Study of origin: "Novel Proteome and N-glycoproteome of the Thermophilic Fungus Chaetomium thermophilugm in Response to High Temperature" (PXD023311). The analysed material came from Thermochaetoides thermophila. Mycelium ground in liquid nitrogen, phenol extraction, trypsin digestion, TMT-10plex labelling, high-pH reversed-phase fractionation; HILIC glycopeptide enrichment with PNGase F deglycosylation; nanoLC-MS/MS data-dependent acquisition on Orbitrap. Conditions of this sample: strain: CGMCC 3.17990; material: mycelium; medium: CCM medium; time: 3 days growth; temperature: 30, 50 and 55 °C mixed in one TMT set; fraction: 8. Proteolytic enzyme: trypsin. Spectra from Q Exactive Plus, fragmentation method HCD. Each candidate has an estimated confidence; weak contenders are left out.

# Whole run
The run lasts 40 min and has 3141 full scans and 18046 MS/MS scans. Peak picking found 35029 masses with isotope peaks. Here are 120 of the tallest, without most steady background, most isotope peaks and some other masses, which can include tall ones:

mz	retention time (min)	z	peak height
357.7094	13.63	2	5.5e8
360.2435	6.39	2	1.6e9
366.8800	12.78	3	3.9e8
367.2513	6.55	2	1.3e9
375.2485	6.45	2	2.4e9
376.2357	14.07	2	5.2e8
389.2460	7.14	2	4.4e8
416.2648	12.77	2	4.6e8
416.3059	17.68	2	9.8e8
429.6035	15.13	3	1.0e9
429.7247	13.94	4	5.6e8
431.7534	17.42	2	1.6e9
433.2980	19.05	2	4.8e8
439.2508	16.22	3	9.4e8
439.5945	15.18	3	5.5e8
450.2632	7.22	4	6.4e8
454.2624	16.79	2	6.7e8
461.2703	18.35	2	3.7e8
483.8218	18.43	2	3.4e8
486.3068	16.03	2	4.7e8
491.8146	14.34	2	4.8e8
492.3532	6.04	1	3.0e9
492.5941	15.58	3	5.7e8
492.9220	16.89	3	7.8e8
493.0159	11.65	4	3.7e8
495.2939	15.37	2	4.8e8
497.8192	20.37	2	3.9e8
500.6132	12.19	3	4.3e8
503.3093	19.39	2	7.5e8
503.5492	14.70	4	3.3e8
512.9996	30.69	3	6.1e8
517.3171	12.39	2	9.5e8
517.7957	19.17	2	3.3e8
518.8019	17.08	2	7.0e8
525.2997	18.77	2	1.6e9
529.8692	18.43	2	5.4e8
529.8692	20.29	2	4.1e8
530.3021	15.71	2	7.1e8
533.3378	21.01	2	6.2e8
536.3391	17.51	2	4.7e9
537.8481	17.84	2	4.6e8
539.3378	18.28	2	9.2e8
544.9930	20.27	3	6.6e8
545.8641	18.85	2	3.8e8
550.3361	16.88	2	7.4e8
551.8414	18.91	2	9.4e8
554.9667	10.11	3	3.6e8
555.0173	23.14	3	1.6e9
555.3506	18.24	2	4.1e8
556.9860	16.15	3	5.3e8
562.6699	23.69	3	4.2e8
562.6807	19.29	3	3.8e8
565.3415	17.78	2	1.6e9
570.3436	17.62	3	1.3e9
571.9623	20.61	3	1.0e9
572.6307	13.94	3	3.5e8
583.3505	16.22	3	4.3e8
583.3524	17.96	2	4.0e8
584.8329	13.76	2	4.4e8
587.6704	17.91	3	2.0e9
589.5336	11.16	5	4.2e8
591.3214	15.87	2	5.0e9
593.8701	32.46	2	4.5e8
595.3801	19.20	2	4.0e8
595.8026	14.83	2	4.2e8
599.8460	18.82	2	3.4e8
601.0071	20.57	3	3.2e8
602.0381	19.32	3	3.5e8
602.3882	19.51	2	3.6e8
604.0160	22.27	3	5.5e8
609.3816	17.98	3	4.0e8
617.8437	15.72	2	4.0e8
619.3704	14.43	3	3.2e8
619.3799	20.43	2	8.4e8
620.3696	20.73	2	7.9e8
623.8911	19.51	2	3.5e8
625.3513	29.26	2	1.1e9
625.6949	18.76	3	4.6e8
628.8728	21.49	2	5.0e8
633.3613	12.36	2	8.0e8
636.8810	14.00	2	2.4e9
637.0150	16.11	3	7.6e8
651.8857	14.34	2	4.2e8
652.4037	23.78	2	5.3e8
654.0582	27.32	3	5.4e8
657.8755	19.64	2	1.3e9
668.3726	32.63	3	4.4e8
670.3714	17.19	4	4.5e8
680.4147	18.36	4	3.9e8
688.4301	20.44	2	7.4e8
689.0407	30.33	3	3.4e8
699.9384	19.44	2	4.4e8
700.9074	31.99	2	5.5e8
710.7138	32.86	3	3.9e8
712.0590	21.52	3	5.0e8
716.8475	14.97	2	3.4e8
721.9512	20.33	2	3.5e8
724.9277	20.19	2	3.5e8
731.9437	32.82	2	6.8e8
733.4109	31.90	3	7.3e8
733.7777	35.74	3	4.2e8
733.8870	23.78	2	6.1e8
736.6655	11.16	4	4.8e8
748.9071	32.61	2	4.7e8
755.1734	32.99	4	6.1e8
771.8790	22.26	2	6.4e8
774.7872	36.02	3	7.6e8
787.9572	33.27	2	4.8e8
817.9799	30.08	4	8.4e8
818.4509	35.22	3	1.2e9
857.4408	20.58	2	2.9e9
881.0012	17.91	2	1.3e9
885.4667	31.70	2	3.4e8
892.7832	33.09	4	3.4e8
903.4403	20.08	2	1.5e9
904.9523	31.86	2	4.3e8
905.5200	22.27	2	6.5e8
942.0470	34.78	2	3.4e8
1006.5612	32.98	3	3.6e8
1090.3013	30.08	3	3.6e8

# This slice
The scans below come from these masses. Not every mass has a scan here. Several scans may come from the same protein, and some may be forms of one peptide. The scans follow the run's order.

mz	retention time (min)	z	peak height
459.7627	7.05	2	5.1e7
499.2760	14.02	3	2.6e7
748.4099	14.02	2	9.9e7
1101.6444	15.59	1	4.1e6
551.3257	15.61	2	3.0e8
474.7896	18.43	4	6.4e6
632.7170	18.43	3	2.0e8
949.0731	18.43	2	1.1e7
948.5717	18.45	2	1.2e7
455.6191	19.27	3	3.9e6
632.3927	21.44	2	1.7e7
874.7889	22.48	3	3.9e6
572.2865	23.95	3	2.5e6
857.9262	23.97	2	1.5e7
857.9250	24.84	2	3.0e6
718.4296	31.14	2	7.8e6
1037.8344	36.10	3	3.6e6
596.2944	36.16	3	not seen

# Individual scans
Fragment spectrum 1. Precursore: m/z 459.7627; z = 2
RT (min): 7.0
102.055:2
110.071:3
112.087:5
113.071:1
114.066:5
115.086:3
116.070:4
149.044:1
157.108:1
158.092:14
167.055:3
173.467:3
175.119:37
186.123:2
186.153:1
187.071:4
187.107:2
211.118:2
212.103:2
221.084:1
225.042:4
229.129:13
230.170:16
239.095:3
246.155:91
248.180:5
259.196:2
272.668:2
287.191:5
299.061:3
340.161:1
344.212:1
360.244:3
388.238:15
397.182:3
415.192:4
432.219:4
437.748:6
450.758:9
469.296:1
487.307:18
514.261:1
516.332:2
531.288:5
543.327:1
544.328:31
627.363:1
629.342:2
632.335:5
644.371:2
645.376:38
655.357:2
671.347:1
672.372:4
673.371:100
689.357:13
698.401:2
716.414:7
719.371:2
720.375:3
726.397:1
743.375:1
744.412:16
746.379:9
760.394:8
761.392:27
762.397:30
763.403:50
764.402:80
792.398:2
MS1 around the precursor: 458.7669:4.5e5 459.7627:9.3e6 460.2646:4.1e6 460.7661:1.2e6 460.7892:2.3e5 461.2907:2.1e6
Matched peaks:
mz,ion
175.119,y1 +R
246.155,y2 +A
432.219,y4 +GE
531.288,y5 +V
632.335,y6 +T
287.191,b1 +[+229.1629]-G
388.238,b2 +T
487.307,b3 +V
544.328,b4 +G
673.371,b5 +E
744.412,b6 +A
157.108,y1-H2O
158.092,y1-NH3
229.129,y2-NH3
415.192,y4-NH3
514.261,y5-NH3
469.296,b3-H2O
655.357,b5-H2O
726.397,b6-H2O
259.196,a1
360.244,a2
516.332,a4
645.376,a5
716.414,a6
450.758,prec-H2O 2+
187.071,internal GE
102.055,Imm-E
112.087,Imm-R-NH3
230.170,cleaved tag
Likeliest peptide: [+229.1629]-GTVGEAR (0.99)
From: Band 7 domain-containing protein (CTHT_0019930, G0S372, Chaetomium thermophilum)

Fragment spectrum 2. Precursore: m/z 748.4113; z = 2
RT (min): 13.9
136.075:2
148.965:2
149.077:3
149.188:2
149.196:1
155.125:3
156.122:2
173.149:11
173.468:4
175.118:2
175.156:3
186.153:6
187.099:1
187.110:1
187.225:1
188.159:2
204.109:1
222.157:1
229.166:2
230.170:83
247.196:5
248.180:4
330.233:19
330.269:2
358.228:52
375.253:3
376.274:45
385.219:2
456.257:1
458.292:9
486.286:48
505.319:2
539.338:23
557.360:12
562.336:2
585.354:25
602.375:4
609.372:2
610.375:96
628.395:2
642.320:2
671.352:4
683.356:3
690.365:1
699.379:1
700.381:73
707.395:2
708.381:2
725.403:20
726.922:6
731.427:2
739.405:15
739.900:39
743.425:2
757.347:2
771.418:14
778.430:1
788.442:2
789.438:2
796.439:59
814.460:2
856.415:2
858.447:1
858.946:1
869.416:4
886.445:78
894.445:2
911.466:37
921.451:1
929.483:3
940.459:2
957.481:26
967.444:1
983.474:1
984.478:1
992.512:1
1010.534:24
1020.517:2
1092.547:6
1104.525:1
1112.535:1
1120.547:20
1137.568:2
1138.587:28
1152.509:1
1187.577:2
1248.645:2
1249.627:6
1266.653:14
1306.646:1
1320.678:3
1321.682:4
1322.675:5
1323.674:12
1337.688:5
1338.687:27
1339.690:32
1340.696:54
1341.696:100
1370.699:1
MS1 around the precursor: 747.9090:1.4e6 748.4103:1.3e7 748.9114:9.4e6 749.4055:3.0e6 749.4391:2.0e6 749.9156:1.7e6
Matched peaks:
mz,ion
376.274,y1 +K[+229.1629]
539.338,y2 +Y
610.375,y3 +A
725.403,y4 +D
796.439,y5 +A
911.466,y6 +D
1010.534,y7 +V
1138.587,y8 +Q
358.228,b1 +[+229.1629]-Q
486.286,b2 +Q
585.354,b3 +V
700.381,b4 +D
771.418,b5 +A
886.445,b6 +D
957.481,b7 +A
1120.547,b8 +Y
707.395,y4-H2O
708.381,y4-NH3
778.430,y5-H2O
894.445,y6-NH3
683.356,b4-NH3
869.416,b6-NH3
940.459,b7-NH3
330.233,a1
458.292,a2
557.360,a3
743.425,a5
858.447,a6
929.483,a7
1092.547,a8
739.405,prec-H2O 2+
739.900,prec-NH3 2+
136.075,Imm-Y
230.170,cleaved tag
Likeliest peptide: [+229.1629]-QQVDADAYK[+229.1629] (0.99)
From: Band 7 domain-containing protein (CTHT_0019930, G0S372, Chaetomium thermophilum)

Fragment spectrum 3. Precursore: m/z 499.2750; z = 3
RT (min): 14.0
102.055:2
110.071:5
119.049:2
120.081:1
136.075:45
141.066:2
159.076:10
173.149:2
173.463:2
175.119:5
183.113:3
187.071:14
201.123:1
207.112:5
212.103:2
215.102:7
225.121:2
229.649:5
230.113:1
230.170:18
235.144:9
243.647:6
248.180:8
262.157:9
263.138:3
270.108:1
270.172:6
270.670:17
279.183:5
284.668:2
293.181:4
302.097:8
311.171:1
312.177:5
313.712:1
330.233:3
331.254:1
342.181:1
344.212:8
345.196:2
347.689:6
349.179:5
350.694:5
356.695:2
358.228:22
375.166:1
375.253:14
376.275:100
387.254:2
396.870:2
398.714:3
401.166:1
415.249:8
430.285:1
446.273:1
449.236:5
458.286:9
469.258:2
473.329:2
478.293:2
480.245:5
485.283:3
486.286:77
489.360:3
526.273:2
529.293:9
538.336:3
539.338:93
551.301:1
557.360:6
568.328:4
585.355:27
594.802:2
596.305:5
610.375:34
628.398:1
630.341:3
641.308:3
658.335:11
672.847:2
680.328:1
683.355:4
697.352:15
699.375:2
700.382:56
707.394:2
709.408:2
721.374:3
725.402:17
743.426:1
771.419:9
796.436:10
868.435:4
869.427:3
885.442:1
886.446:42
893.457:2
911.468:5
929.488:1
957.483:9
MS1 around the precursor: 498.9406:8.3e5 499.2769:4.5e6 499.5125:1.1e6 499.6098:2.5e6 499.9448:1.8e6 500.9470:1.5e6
The same neutral mass as scan 2, in a different charge state and at about the same time. Shared peaks include that scan's b6, b7, y1, y2, y3, y4, y5 and y6.
Matched peaks:
mz,ion
376.275,y1 +K[+229.1629]
539.338,y2 +Y
270.172,y2 2+
610.375,y3 +A
725.402,y4 +D
796.436,y5 +A
911.468,y6 +D
358.228,b1 +[+229.1629]-Q
486.286,b2 +Q
585.355,b3 +V
700.382,b4 +D
771.419,b5 +A
886.446,b6 +D
957.483,b7 +A
707.394,y4-H2O
893.457,y6-H2O
469.258,b2-NH3
568.328,b3-NH3
683.355,b4-NH3
868.435,b6-H2O
869.427,b6-NH3
330.233,a1
557.360,a3
743.426,a5
929.488,a7
159.076,internal DA-CO
187.071,internal DA
215.102,internal VD
302.097,internal DAD
401.166,internal VDAD
136.075,Imm-Y
230.170,cleaved tag
Likeliest peptide: [+229.1629]-QQVDADAYK[+229.1629] (0.99)
From: Band 7 domain-containing protein (CTHT_0019930, G0S372, Chaetomium thermophilum)

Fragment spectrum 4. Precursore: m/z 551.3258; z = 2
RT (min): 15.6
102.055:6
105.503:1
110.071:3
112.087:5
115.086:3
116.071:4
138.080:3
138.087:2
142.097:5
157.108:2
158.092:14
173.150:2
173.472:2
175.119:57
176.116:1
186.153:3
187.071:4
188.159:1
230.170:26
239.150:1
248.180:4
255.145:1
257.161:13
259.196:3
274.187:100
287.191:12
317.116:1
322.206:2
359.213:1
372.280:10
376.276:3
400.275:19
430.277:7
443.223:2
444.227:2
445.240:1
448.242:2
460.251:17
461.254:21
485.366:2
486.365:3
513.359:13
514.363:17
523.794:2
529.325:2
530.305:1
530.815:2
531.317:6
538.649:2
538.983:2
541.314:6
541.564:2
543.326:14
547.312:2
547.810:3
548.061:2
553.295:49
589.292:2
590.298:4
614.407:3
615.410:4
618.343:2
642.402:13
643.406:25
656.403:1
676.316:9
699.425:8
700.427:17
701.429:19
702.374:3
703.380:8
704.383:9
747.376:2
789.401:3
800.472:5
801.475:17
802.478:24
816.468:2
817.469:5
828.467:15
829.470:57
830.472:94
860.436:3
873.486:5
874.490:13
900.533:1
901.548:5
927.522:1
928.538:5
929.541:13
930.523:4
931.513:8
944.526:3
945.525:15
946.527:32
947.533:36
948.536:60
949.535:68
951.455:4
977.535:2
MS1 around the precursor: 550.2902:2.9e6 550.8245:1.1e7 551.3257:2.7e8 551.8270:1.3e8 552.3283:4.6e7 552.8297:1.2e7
Matched peaks:
mz,ion
175.119,y1 +R
274.187,y2 +V
460.251,y4 +GE
589.292,y5 +E
702.374,y6 +I
287.191,b1 +[+229.1629]-G
400.275,b2 +I
513.359,b3 +I
642.402,b4 +E
699.425,b5 +G
828.467,b6 +E
157.108,y1-H2O
158.092,y1-NH3
257.161,y2-NH3
443.223,y4-NH3
259.196,a1
372.280,a2
485.366,a3
614.407,a4
800.472,a6
102.055,Imm-E
112.087,Imm-R-NH3
230.170,cleaved tag
Likeliest peptide: [+229.1629]-GIIEGEVR (0.99)
From: Band 7 domain-containing protein (CTHT_0019930, G0S372, Chaetomium thermophilum)

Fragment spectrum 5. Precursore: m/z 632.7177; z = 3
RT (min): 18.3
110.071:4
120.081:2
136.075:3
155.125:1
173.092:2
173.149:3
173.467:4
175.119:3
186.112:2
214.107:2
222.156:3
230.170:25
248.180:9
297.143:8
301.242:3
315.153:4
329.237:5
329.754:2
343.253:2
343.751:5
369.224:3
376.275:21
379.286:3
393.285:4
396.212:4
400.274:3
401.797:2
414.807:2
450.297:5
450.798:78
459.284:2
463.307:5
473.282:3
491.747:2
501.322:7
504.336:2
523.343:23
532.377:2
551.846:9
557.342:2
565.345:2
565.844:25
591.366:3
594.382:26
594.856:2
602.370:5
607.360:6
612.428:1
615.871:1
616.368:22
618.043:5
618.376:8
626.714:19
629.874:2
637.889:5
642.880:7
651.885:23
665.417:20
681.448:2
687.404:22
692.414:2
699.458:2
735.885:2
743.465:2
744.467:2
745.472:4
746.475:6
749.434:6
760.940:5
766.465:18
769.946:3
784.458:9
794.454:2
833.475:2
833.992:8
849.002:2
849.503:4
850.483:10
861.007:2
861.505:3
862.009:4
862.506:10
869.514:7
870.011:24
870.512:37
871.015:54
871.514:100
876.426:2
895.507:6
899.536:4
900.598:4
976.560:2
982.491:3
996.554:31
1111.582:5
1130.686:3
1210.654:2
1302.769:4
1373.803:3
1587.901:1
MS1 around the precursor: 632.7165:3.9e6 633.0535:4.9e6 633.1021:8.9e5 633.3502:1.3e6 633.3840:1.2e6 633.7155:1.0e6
Matched peaks:
mz,ion
376.275,y1 +K[+229.1629]
523.343,y2 +F
594.382,y3 +A
665.417,y4 +A
766.465,y5 +T
895.507,y6 +E
996.554,y7 +T
1111.582,y8 +D
1210.654,y9 +V
784.458,y10 2+ +K[+229.1629]
329.237,b1 +[+229.1629]-V
343.751,b2 2+ +K[+229.1629]
393.285,b3 2+ +V
900.598,b4 +D
450.798,b4 2+
501.322,b5 2+ +T
1130.686,b6 +E
565.844,b6 2+
616.368,b7 2+ +T
1302.769,b8 +A
651.885,b8 2+
1373.803,b9 +A
687.404,b9 2+
760.940,b10 2+ +F
749.434,y5-NH3
607.360,b7-H2O 2+
642.880,b8-H2O 2+
301.242,a1
626.714,prec-H2O 3+
173.092,internal TA
120.081,Imm-F
230.170,cleaved tag
Likeliest peptide: [+229.1629]-VK[+229.1629]VDTETAAFK[+229.1629] (0.99)
From: Band 7 domain-containing protein (CTHT_0019930, G0S372, Chaetomium thermophilum)

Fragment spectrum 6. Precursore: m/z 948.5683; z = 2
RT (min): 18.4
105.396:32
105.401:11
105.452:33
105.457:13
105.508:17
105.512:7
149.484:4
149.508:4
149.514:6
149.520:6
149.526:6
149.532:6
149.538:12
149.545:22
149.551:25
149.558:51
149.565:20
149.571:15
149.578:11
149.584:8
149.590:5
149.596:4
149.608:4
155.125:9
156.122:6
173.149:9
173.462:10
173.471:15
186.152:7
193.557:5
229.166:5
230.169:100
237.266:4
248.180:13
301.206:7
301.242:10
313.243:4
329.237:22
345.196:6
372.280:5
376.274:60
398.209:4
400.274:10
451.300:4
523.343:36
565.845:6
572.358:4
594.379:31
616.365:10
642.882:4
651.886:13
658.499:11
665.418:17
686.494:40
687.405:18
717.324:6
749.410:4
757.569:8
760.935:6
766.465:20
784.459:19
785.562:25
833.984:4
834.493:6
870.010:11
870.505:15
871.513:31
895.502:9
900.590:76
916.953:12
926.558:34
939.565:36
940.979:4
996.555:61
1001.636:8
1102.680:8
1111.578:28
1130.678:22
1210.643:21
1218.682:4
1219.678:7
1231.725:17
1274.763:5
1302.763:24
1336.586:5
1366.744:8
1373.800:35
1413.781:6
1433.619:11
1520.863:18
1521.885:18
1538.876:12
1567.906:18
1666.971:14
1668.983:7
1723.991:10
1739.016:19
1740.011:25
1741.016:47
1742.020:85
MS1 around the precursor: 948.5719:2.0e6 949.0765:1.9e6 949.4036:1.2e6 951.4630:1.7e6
The same neutral mass as scan 5, in a different charge state and at about the same time. Recurring here: scan 5's y3, y4, y5, y6, y7, y8, y9 and y10 2+.
Matched peaks:
mz,ion
376.274,y1 +K[+229.1629]
523.343,y2 +F
594.379,y3 +A
665.418,y4 +A
766.465,y5 +T
895.502,y6 +E
996.555,y7 +T
1111.578,y8 +D
1210.643,y9 +V
1567.906,y10 +K[+229.1629]
784.459,y10 2+
329.237,b1 +[+229.1629]-V
686.494,b2 +K[+229.1629]
785.562,b3 +V
900.590,b4 +D
1001.636,b5 +T
1130.678,b6 +E
565.845,b6 2+
1231.725,b7 +T
616.365,b7 2+
1302.763,b8 +A
651.886,b8 2+
1373.800,b9 +A
687.405,b9 2+
1520.863,b10 +F
760.935,b10 2+
642.882,b8-H2O 2+
301.242,a1
658.499,a2
757.569,a3
1102.680,a6
1274.763,a8
939.565,prec-H2O 2+
572.358,internal K[+229.1629]VD
230.169,cleaved tag
Likeliest peptide: [+229.1629]-VK[+229.1629]VDTETAAFK[+229.1629] (0.99)
From: Band 7 domain-containing protein (CTHT_0019930, G0S372, Chaetomium thermophilum)

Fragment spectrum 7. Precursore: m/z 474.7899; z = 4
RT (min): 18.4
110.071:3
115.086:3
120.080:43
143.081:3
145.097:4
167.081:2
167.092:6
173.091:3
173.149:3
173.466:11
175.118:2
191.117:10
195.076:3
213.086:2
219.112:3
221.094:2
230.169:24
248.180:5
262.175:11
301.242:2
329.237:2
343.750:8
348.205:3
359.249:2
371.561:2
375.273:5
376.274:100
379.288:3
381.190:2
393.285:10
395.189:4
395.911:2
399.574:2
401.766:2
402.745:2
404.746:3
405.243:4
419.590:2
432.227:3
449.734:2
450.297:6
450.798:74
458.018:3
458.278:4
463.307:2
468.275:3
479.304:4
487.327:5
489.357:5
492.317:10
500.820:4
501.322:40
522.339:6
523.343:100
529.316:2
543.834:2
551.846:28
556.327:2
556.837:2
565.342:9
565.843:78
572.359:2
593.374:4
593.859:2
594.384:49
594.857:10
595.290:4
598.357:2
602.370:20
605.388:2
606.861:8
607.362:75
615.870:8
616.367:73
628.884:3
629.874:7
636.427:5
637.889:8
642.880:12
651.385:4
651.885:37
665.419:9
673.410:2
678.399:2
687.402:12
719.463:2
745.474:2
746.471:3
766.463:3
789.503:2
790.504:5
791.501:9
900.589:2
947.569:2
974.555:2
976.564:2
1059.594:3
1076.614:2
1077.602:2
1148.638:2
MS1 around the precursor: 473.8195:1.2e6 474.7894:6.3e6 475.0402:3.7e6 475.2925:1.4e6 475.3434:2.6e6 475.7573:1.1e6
The same neutral mass as scan 5, in a different charge state and at about the same time. The peaks in common include scan 5's b7 2+, b8 2+, b9 2+, y1, y2, y3, y4 and y5.
Matched peaks:
mz,ion
376.274,y1 +K[+229.1629]
523.343,y2 +F
262.175,y2 2+
594.384,y3 +A
665.419,y4 +A
766.463,y5 +T
329.237,b1 +[+229.1629]-V
343.750,b2 2+ +K[+229.1629]
393.285,b3 2+ +V
900.589,b4 +D
450.798,b4 2+
501.322,b5 2+ +T
565.843,b6 2+ +E
616.367,b7 2+ +T
651.885,b8 2+ +A
687.402,b9 2+ +A
359.249,y1-NH3
492.317,b5-H2O 2+
556.837,b6-H2O 2+
607.362,b7-H2O 2+
642.880,b8-H2O 2+
678.399,b9-H2O 2+
301.242,a1
115.086,internal AA-CO
143.081,internal AA
145.097,internal TA-CO
173.091,internal TA
191.117,internal AF-CO
219.112,internal AF
572.359,internal K[+229.1629]VD
673.410,internal K[+229.1629]VDT
120.080,Imm-F
230.169,cleaved tag
Likeliest peptide: [+229.1629]-VK[+229.1629]VDTETAAFK[+229.1629] (0.99)
From: Band 7 domain-containing protein (CTHT_0019930, G0S372, Chaetomium thermophilum)

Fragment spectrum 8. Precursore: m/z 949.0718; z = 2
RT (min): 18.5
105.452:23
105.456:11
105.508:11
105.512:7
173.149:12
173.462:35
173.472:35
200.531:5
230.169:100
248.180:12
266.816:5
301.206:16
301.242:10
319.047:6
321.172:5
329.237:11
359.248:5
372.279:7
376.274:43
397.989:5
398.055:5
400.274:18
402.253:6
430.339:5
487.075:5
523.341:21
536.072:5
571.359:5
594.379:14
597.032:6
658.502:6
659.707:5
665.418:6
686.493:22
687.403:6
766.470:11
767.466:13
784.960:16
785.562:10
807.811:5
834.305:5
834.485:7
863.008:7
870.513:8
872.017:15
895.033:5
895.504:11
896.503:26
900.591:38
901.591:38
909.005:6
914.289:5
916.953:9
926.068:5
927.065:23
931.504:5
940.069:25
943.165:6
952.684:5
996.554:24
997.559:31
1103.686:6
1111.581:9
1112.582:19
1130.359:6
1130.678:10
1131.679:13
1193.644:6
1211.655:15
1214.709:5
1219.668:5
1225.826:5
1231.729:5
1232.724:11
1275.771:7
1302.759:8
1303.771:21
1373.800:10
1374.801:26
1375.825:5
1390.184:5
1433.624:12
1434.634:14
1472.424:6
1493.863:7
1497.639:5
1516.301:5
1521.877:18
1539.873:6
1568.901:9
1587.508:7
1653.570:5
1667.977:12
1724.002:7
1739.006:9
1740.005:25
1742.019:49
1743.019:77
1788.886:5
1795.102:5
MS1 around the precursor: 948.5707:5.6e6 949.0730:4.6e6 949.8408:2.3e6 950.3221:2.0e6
Matched peaks:
mz,ion
376.274,y1 +K[+229.1629]
523.341,y2 +F
594.379,y3 +A
665.418,y4 +A
766.470,y5 +T
895.504,y6 +E
996.554,y7 +T
1111.581,y8 +D
329.237,b1 +[+229.1629]-V
686.493,b2 +K[+229.1629]
785.562,b3 +V
900.591,b4 +D
1130.678,b6 +TE
1231.729,b7 +T
1302.759,b8 +A
1373.800,b9 +A
687.403,b9 2+
359.248,y1-NH3
1214.709,b7-NH3
301.242,a1
658.502,a2
230.169,cleaved tag
767.466,y5 13C
896.503,y6 13C
901.591,b4 13C
997.559,y7 13C
1112.582,y8 13C
1131.679,b6 13C
1232.724,b7 13C
1303.771,b8 13C
1374.801,b9 13C
Likeliest peptide: [+229.1629]-VK[+229.1629]VDTETAAFK[+229.1629] isolated at M+1 (0.99)
From: Band 7 domain-containing protein (CTHT_0019930, G0S372, Chaetomium thermophilum)

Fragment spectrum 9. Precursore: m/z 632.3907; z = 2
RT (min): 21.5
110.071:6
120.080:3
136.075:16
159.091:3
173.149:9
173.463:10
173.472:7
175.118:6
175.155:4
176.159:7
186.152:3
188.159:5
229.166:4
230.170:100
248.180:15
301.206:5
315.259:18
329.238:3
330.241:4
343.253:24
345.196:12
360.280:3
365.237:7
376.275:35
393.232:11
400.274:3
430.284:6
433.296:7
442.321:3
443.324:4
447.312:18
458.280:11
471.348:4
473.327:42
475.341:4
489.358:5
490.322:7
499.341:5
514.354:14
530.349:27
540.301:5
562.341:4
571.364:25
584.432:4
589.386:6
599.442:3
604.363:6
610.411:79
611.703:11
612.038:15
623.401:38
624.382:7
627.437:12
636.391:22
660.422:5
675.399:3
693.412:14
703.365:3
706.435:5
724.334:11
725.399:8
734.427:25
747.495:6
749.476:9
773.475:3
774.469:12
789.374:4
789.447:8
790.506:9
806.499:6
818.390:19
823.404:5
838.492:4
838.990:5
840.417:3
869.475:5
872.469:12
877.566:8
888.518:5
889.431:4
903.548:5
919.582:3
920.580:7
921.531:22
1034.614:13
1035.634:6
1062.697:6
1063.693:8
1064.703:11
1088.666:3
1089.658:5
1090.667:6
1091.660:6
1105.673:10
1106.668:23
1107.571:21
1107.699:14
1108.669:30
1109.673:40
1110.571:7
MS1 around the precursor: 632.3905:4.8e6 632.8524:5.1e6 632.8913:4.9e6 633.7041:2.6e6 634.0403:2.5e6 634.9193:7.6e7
Matched peaks:
mz,ion
376.275,y1 +K[+229.1629]
475.341,y2 +V
589.386,y3 +N
660.422,y4 +A
774.469,y5 +N
921.531,y6 +F
343.253,b1 +[+229.1629]-I
490.322,b2 +F
604.363,b3 +N
675.399,b4 +A
789.447,b5 +N
888.518,b6 +V
315.259,a1
120.080,Imm-F
230.170,cleaved tag
Likeliest peptide: [+229.1629]-IFNANVK[+229.1629] (0.99)
From: Band 7 domain-containing protein (CTHT_0019930, G0S372, Chaetomium thermophilum)

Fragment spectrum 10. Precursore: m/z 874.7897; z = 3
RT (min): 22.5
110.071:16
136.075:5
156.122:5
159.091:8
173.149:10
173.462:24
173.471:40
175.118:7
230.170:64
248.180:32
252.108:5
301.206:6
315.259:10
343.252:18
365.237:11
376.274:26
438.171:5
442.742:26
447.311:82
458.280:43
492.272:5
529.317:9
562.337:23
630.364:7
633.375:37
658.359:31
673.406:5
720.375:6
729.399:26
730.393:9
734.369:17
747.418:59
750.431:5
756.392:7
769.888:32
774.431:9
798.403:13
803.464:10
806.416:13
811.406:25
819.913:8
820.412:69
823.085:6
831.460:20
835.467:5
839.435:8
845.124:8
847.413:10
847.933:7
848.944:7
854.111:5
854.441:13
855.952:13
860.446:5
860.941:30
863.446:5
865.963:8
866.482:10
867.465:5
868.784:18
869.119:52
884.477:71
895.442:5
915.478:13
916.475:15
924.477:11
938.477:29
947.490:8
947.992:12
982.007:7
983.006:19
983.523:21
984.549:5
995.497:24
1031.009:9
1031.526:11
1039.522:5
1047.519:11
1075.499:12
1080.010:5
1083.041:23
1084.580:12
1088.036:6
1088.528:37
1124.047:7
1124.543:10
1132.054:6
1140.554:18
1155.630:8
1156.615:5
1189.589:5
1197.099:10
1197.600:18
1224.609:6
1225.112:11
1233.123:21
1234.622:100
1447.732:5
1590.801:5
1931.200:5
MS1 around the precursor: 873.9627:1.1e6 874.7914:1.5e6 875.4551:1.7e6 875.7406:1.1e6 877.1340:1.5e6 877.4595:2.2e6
Matched peaks:
mz,ion
376.274,y1 +K[+229.1629]
447.311,y2 +A
562.337,y3 +D
633.375,y4 +A
747.418,y5 +N
884.477,y6 +H
442.742,y6 2+
492.272,y7 2+ +V
1084.580,y8 +T
1155.630,y9 +A
734.369,b10 2+
769.888,b11 2+ +A
820.412,b12 2+ +T
938.477,b14 2+ +VH
995.497,b15 2+ +N
1031.009,b16 2+ +A
1088.528,b17 2+ +D
1124.047,b18 2+ +A
729.399,y5-H2O
730.393,y5-NH3
866.482,y6-H2O
867.465,y6-NH3
811.406,b12-H2O 2+
860.941,b13-H2O 2+
1080.010,b17-NH3 2+
868.784,prec-H2O 3+
869.119,prec-NH3 3+
252.108,internal HN
438.171,internal HNAD
110.071,Imm-H
136.075,Imm-Y
159.091,Imm-W
230.170,cleaved tag
1124.543,b18 2+ 13C
Likeliest peptide: TK[+229.1629]LDAEAWC[+57.0215]YATVHNADAK[+229.1629] (0.90)
From: Band 7 domain-containing protein (CTHT_0019930, G0S372, Chaetomium thermophilum)

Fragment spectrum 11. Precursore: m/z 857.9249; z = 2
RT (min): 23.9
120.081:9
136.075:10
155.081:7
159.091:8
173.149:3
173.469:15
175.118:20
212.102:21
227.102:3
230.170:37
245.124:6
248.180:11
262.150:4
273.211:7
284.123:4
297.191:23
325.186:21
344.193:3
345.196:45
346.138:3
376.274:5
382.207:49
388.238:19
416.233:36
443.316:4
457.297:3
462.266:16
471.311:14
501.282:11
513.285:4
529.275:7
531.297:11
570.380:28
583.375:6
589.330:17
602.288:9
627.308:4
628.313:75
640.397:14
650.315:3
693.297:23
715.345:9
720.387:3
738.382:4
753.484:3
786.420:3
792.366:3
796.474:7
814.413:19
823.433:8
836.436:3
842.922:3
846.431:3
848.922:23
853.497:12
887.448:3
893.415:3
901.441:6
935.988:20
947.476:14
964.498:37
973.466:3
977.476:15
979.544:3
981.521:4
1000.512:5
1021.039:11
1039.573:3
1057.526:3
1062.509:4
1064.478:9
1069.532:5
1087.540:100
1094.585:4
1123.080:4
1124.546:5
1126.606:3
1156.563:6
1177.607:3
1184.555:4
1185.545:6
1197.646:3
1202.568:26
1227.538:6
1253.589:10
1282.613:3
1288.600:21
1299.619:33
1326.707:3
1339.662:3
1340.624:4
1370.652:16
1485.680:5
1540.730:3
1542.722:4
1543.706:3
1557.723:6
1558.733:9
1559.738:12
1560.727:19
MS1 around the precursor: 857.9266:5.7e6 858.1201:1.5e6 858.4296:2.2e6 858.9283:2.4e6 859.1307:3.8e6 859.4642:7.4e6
Matched peaks:
mz,ion
175.118,y1 +R
262.150,y2 +S
462.266,y4 +SL
738.382,y6 +FE
901.441,y7 +Y
1000.512,y8 +V
1087.540,y9 +S
1202.568,y10 +N[+0.9840]
1299.619,y11 +P
650.315,y11 2+
1370.652,y12 +A
345.196,b1 +[+229.1629]-D
416.233,b2 +A
513.285,b3 +P
628.313,b4 +N[+0.9840]
715.345,b5 +S
814.413,b6 +V
977.476,b7 +Y
1124.546,b8 +F
1253.589,b9 +E
1340.624,b10 +S
1540.730,b12 +LS
245.124,y2-NH3
1069.532,y9-H2O
1184.555,y10-H2O
1185.545,y10-NH3
388.238,a2
786.420,a6
848.922,prec-H2O 2+
284.123,internal APN[+0.9840]
120.081,Imm-F
136.075,Imm-Y
230.170,cleaved tag
Likeliest peptide: [+229.1629]-DAPN[+0.9840]SVYFESLSR (0.99)
From: Band 7 domain-containing protein (CTHT_0019930, G0S372, Chaetomium thermophilum)

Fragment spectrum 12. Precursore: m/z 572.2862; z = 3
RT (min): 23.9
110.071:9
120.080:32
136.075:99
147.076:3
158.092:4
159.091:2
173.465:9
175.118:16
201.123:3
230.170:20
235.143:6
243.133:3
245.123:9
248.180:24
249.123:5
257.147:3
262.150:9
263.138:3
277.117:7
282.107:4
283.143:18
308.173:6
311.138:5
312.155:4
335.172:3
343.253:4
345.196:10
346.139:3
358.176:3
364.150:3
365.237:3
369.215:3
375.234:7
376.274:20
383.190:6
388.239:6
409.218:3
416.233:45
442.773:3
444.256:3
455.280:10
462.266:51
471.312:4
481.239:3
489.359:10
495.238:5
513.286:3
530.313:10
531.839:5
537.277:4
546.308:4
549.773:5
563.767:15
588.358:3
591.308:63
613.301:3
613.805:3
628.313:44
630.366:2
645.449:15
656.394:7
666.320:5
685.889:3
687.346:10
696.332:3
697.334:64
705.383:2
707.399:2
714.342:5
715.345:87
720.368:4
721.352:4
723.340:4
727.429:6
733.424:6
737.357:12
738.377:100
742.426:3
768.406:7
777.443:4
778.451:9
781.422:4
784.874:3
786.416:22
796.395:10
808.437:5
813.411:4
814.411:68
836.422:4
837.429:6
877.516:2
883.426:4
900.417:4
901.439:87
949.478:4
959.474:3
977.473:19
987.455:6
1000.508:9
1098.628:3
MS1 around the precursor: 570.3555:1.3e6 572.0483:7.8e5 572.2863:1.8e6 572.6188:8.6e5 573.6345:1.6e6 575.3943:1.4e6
The same neutral mass as scan 11, in a different charge state and at about the same time. Shared peaks include scan 11's b6, b7, y1, y2, y4, y6, y7 and y8.
Matched peaks:
mz,ion
175.118,y1 +R
262.150,y2 +S
375.234,y3 +L
462.266,y4 +S
591.308,y5 +E
738.377,y6 +F
901.439,y7 +Y
1000.508,y8 +V
345.196,b1 +[+229.1629]-D
416.233,b2 +A
513.286,b3 +P
628.313,b4 +N[+0.9840]
715.345,b5 +S
814.411,b6 +V
977.473,b7 +Y
158.092,y1-NH3
245.123,y2-NH3
444.256,y4-H2O
720.368,y6-H2O
721.352,y6-NH3
883.426,y7-H2O
697.334,b5-H2O
796.395,b6-H2O
959.474,b7-H2O
388.239,a2
687.346,a5
786.416,a6
949.478,a7
201.123,internal SL
235.143,internal VY-CO
249.123,internal FE-CO
263.138,internal VY
277.117,internal FE
283.143,internal YF-CO
311.138,internal YF
346.139,internal FES-H2O
364.150,internal FES
120.080,Imm-F
136.075,Imm-Y
230.170,cleaved tag
Likeliest peptide: [+229.1629]-DAPN[+0.9840]SVYFESLSR (0.99)
From: Band 7 domain-containing protein (CTHT_0019930, G0S372, Chaetomium thermophilum)

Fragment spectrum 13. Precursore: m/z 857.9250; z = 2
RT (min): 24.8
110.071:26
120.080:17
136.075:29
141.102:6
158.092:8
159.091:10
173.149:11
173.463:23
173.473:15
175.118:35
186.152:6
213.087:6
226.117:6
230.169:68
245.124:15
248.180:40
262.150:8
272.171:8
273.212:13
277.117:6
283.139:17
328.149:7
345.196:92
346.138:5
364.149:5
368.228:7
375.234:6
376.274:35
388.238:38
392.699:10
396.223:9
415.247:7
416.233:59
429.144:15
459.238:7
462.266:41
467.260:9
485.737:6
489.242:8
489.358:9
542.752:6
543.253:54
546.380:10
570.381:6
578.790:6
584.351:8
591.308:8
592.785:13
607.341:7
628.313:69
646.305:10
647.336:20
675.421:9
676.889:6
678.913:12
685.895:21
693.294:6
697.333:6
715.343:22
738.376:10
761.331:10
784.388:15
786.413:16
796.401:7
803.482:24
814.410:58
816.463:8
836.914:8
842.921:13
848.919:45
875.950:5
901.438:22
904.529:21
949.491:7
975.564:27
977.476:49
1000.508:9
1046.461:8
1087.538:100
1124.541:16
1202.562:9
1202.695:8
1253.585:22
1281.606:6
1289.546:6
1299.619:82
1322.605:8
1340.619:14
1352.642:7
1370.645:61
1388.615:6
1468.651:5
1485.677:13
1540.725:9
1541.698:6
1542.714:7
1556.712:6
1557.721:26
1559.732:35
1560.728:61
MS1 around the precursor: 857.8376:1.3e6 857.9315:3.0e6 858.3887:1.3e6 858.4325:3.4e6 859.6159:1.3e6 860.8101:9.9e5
Same precursor as scan 11. Shared peaks include that scan's y4, y6, y7, y8, y9, y10, y11 and y12.
Matched peaks:
mz,ion
175.118,y1 +R
262.150,y2 +S
375.234,y3 +L
462.266,y4 +S
591.308,y5 +E
738.376,y6 +F
901.438,y7 +Y
1000.508,y8 +V
1087.538,y9 +S
1202.562,y10 +N[+0.9840]
1299.619,y11 +P
1370.645,y12 +A
345.196,b1 +[+229.1629]-D
416.233,b2 +A
628.313,b4 +PN[+0.9840]
715.343,b5 +S
814.410,b6 +V
977.476,b7 +Y
1124.541,b8 +F
1253.585,b9 +E
1340.619,b10 +S
1540.725,b12 +LS
158.092,y1-NH3
245.124,y2-NH3
592.785,y10-H2O 2+
1281.606,y11-H2O
1352.642,y12-H2O
697.333,b5-H2O
796.401,b6-H2O
1322.605,b10-H2O
388.238,a2
786.413,a6
848.919,prec-H2O 2+
213.087,internal PN[+0.9840]
277.117,internal FE
346.138,internal FES-H2O
364.149,internal FES
120.080,Imm-F
136.075,Imm-Y
230.169,cleaved tag
Likeliest peptide: [+229.1629]-DAPN[+0.9840]SVYFESLSR (0.99)
From: Band 7 domain-containing protein (CTHT_0019930, G0S372, Chaetomium thermophilum)

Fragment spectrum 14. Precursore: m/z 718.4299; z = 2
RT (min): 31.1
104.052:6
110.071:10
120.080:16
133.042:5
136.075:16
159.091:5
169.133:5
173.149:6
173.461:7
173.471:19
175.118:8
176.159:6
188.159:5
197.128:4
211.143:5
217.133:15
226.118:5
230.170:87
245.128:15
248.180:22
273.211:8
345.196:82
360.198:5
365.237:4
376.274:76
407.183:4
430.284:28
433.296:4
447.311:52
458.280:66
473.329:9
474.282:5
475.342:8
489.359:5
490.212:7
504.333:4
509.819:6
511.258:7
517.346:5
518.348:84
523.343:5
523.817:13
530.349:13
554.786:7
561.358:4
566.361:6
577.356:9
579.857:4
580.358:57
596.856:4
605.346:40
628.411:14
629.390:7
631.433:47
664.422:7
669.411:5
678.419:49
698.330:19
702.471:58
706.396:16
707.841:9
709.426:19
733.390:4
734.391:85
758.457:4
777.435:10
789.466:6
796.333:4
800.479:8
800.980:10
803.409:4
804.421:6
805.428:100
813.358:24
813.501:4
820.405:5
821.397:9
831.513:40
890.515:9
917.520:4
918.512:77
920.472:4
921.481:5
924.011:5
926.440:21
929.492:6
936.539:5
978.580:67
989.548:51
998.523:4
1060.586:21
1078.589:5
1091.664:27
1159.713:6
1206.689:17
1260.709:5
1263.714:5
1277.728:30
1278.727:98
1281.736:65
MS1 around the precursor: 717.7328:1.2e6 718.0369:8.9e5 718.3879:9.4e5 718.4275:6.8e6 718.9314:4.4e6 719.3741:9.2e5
Matched peaks:
mz,ion
376.274,y1 +K[+229.1629]
475.342,y2 +V
702.471,y4 +NI
831.513,y5 +E
1091.664,y7 +FL
345.196,b1 +[+229.1629]-D
605.346,b3 +FL
734.391,b4 +E
1060.586,b7 +NIV
813.501,y5-H2O
577.356,a3
706.396,a4
709.426,prec-H2O 2+
120.080,Imm-F
230.170,cleaved tag
Likeliest peptide: [+229.1629]-DFLENIVK[+229.1629] (0.50); [+229.1629]-DLFENIVK[+229.1629] (0.35)
Two adjacent residues could be the other way round.
From: Band 7 domain-containing protein (CTHT_0019930, G0S372, Chaetomium thermophilum), if the peptide is right

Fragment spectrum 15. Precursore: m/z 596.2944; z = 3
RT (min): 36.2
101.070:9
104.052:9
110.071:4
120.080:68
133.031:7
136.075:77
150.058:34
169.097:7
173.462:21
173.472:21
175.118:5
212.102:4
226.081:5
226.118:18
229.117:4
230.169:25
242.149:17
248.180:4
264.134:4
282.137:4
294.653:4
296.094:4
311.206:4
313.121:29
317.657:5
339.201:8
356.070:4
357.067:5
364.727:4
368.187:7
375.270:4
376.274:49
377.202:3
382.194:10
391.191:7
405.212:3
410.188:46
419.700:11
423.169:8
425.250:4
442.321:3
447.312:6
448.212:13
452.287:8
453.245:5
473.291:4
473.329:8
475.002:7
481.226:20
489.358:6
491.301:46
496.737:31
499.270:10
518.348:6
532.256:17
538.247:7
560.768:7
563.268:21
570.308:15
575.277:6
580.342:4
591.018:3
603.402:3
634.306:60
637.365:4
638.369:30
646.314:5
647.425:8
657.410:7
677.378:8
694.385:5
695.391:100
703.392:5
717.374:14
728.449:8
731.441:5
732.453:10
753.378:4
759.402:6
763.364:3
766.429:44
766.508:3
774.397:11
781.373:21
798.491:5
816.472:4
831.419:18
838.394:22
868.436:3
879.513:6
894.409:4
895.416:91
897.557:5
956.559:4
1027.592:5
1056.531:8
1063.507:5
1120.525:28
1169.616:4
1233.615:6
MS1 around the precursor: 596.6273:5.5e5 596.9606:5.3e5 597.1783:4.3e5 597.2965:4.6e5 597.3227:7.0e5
Matched peaks:
mz,ion
150.058,y1 +M
313.121,y2 +Y
377.202,b1 +[+229.1629]-M[+15.9949]
563.268,b3 +AD
634.306,b4 +A
781.373,b5 +F
838.394,b6 +G
895.416,b7 +G
1063.507,b9 +PA
1120.525,b10 +G
1233.615,b11 +L
423.169,y3-H2O
499.270,b3-CH4SO
570.308,b4-CH4SO
717.374,b5-CH4SO
763.364,b5-H2O
774.397,b6-CH4SO
831.419,b7-CH4SO
1056.531,b10-CH4SO
1169.616,b11-CH4SO
753.378,a5
212.102,internal GGP
226.118,internal GPA
242.149,internal AGL
339.201,internal PAGL
405.212,internal LQY
452.287,internal PAGLL
580.342,internal PAGLLQ
101.070,Imm-Q
104.052,Imm-M
120.080,Imm-F
136.075,Imm-Y
230.169,cleaved tag
Likeliest peptide: [+229.1629]-M[+15.9949]ADAFGGPAGLLQYM (0.99)
From: Band 7 domain-containing protein (CTHT_0019930, G0S372, Chaetomium thermophilum)

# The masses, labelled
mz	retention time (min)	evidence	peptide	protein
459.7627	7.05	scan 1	[+229.1629]-GTVGEAR	Band 7 domain-containing protein (G0S372)
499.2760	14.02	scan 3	[+229.1629]-QQVDADAYK[+229.1629]	Band 7 domain-containing protein (G0S372)
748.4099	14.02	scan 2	[+229.1629]-QQVDADAYK[+229.1629]	Band 7 domain-containing protein (G0S372)
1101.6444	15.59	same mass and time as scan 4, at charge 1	[+229.1629]-GIIEGEVR	Band 7 domain-containing protein (G0S372)
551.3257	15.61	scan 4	[+229.1629]-GIIEGEVR	Band 7 domain-containing protein (G0S372)
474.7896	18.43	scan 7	[+229.1629]-VK[+229.1629]VDTETAAFK[+229.1629]	Band 7 domain-containing protein (G0S372)
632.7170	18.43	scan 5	[+229.1629]-VK[+229.1629]VDTETAAFK[+229.1629]	Band 7 domain-containing protein (G0S372)
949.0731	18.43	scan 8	[+229.1629]-VK[+229.1629]VDTETAAFK[+229.1629] isolated at M+1	Band 7 domain-containing protein (G0S372)
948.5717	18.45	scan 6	[+229.1629]-VK[+229.1629]VDTETAAFK[+229.1629]	Band 7 domain-containing protein (G0S372)
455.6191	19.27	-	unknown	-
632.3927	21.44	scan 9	[+229.1629]-IFNANVK[+229.1629]	Band 7 domain-containing protein (G0S372)
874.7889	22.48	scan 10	TK[+229.1629]LDAEAWC[+57.0215]YATVHNADAK[+229.1629]	Band 7 domain-containing protein (G0S372)
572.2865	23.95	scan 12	[+229.1629]-DAPN[+0.9840]SVYFESLSR	Band 7 domain-containing protein (G0S372)
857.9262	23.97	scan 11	[+229.1629]-DAPN[+0.9840]SVYFESLSR	Band 7 domain-containing protein (G0S372)
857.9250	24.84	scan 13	[+229.1629]-DAPN[+0.9840]SVYFESLSR	Band 7 domain-containing protein (G0S372)
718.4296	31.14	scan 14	[+229.1629]-DFLENIVK[+229.1629] (uncertain)	Band 7 domain-containing protein (G0S372), if the peptide is right
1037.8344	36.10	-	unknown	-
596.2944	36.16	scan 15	[+229.1629]-M[+15.9949]ADAFGGPAGLLQYM	Band 7 domain-containing protein (G0S372)

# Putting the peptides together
- Scans 1, 2, 3, 4, 5, 6, 7, 8, 9, 10, 11, 12, 13 and 15: 8 peptides of Band 7 domain-containing protein (CTHT_0019930, G0S372, Chaetomium thermophilum). These scans cover residues 143-150, 187-193, 197-209, 230-236, 365-373, 418-447 and 468-482 of its 582 residues. Scan 14 may belong here too.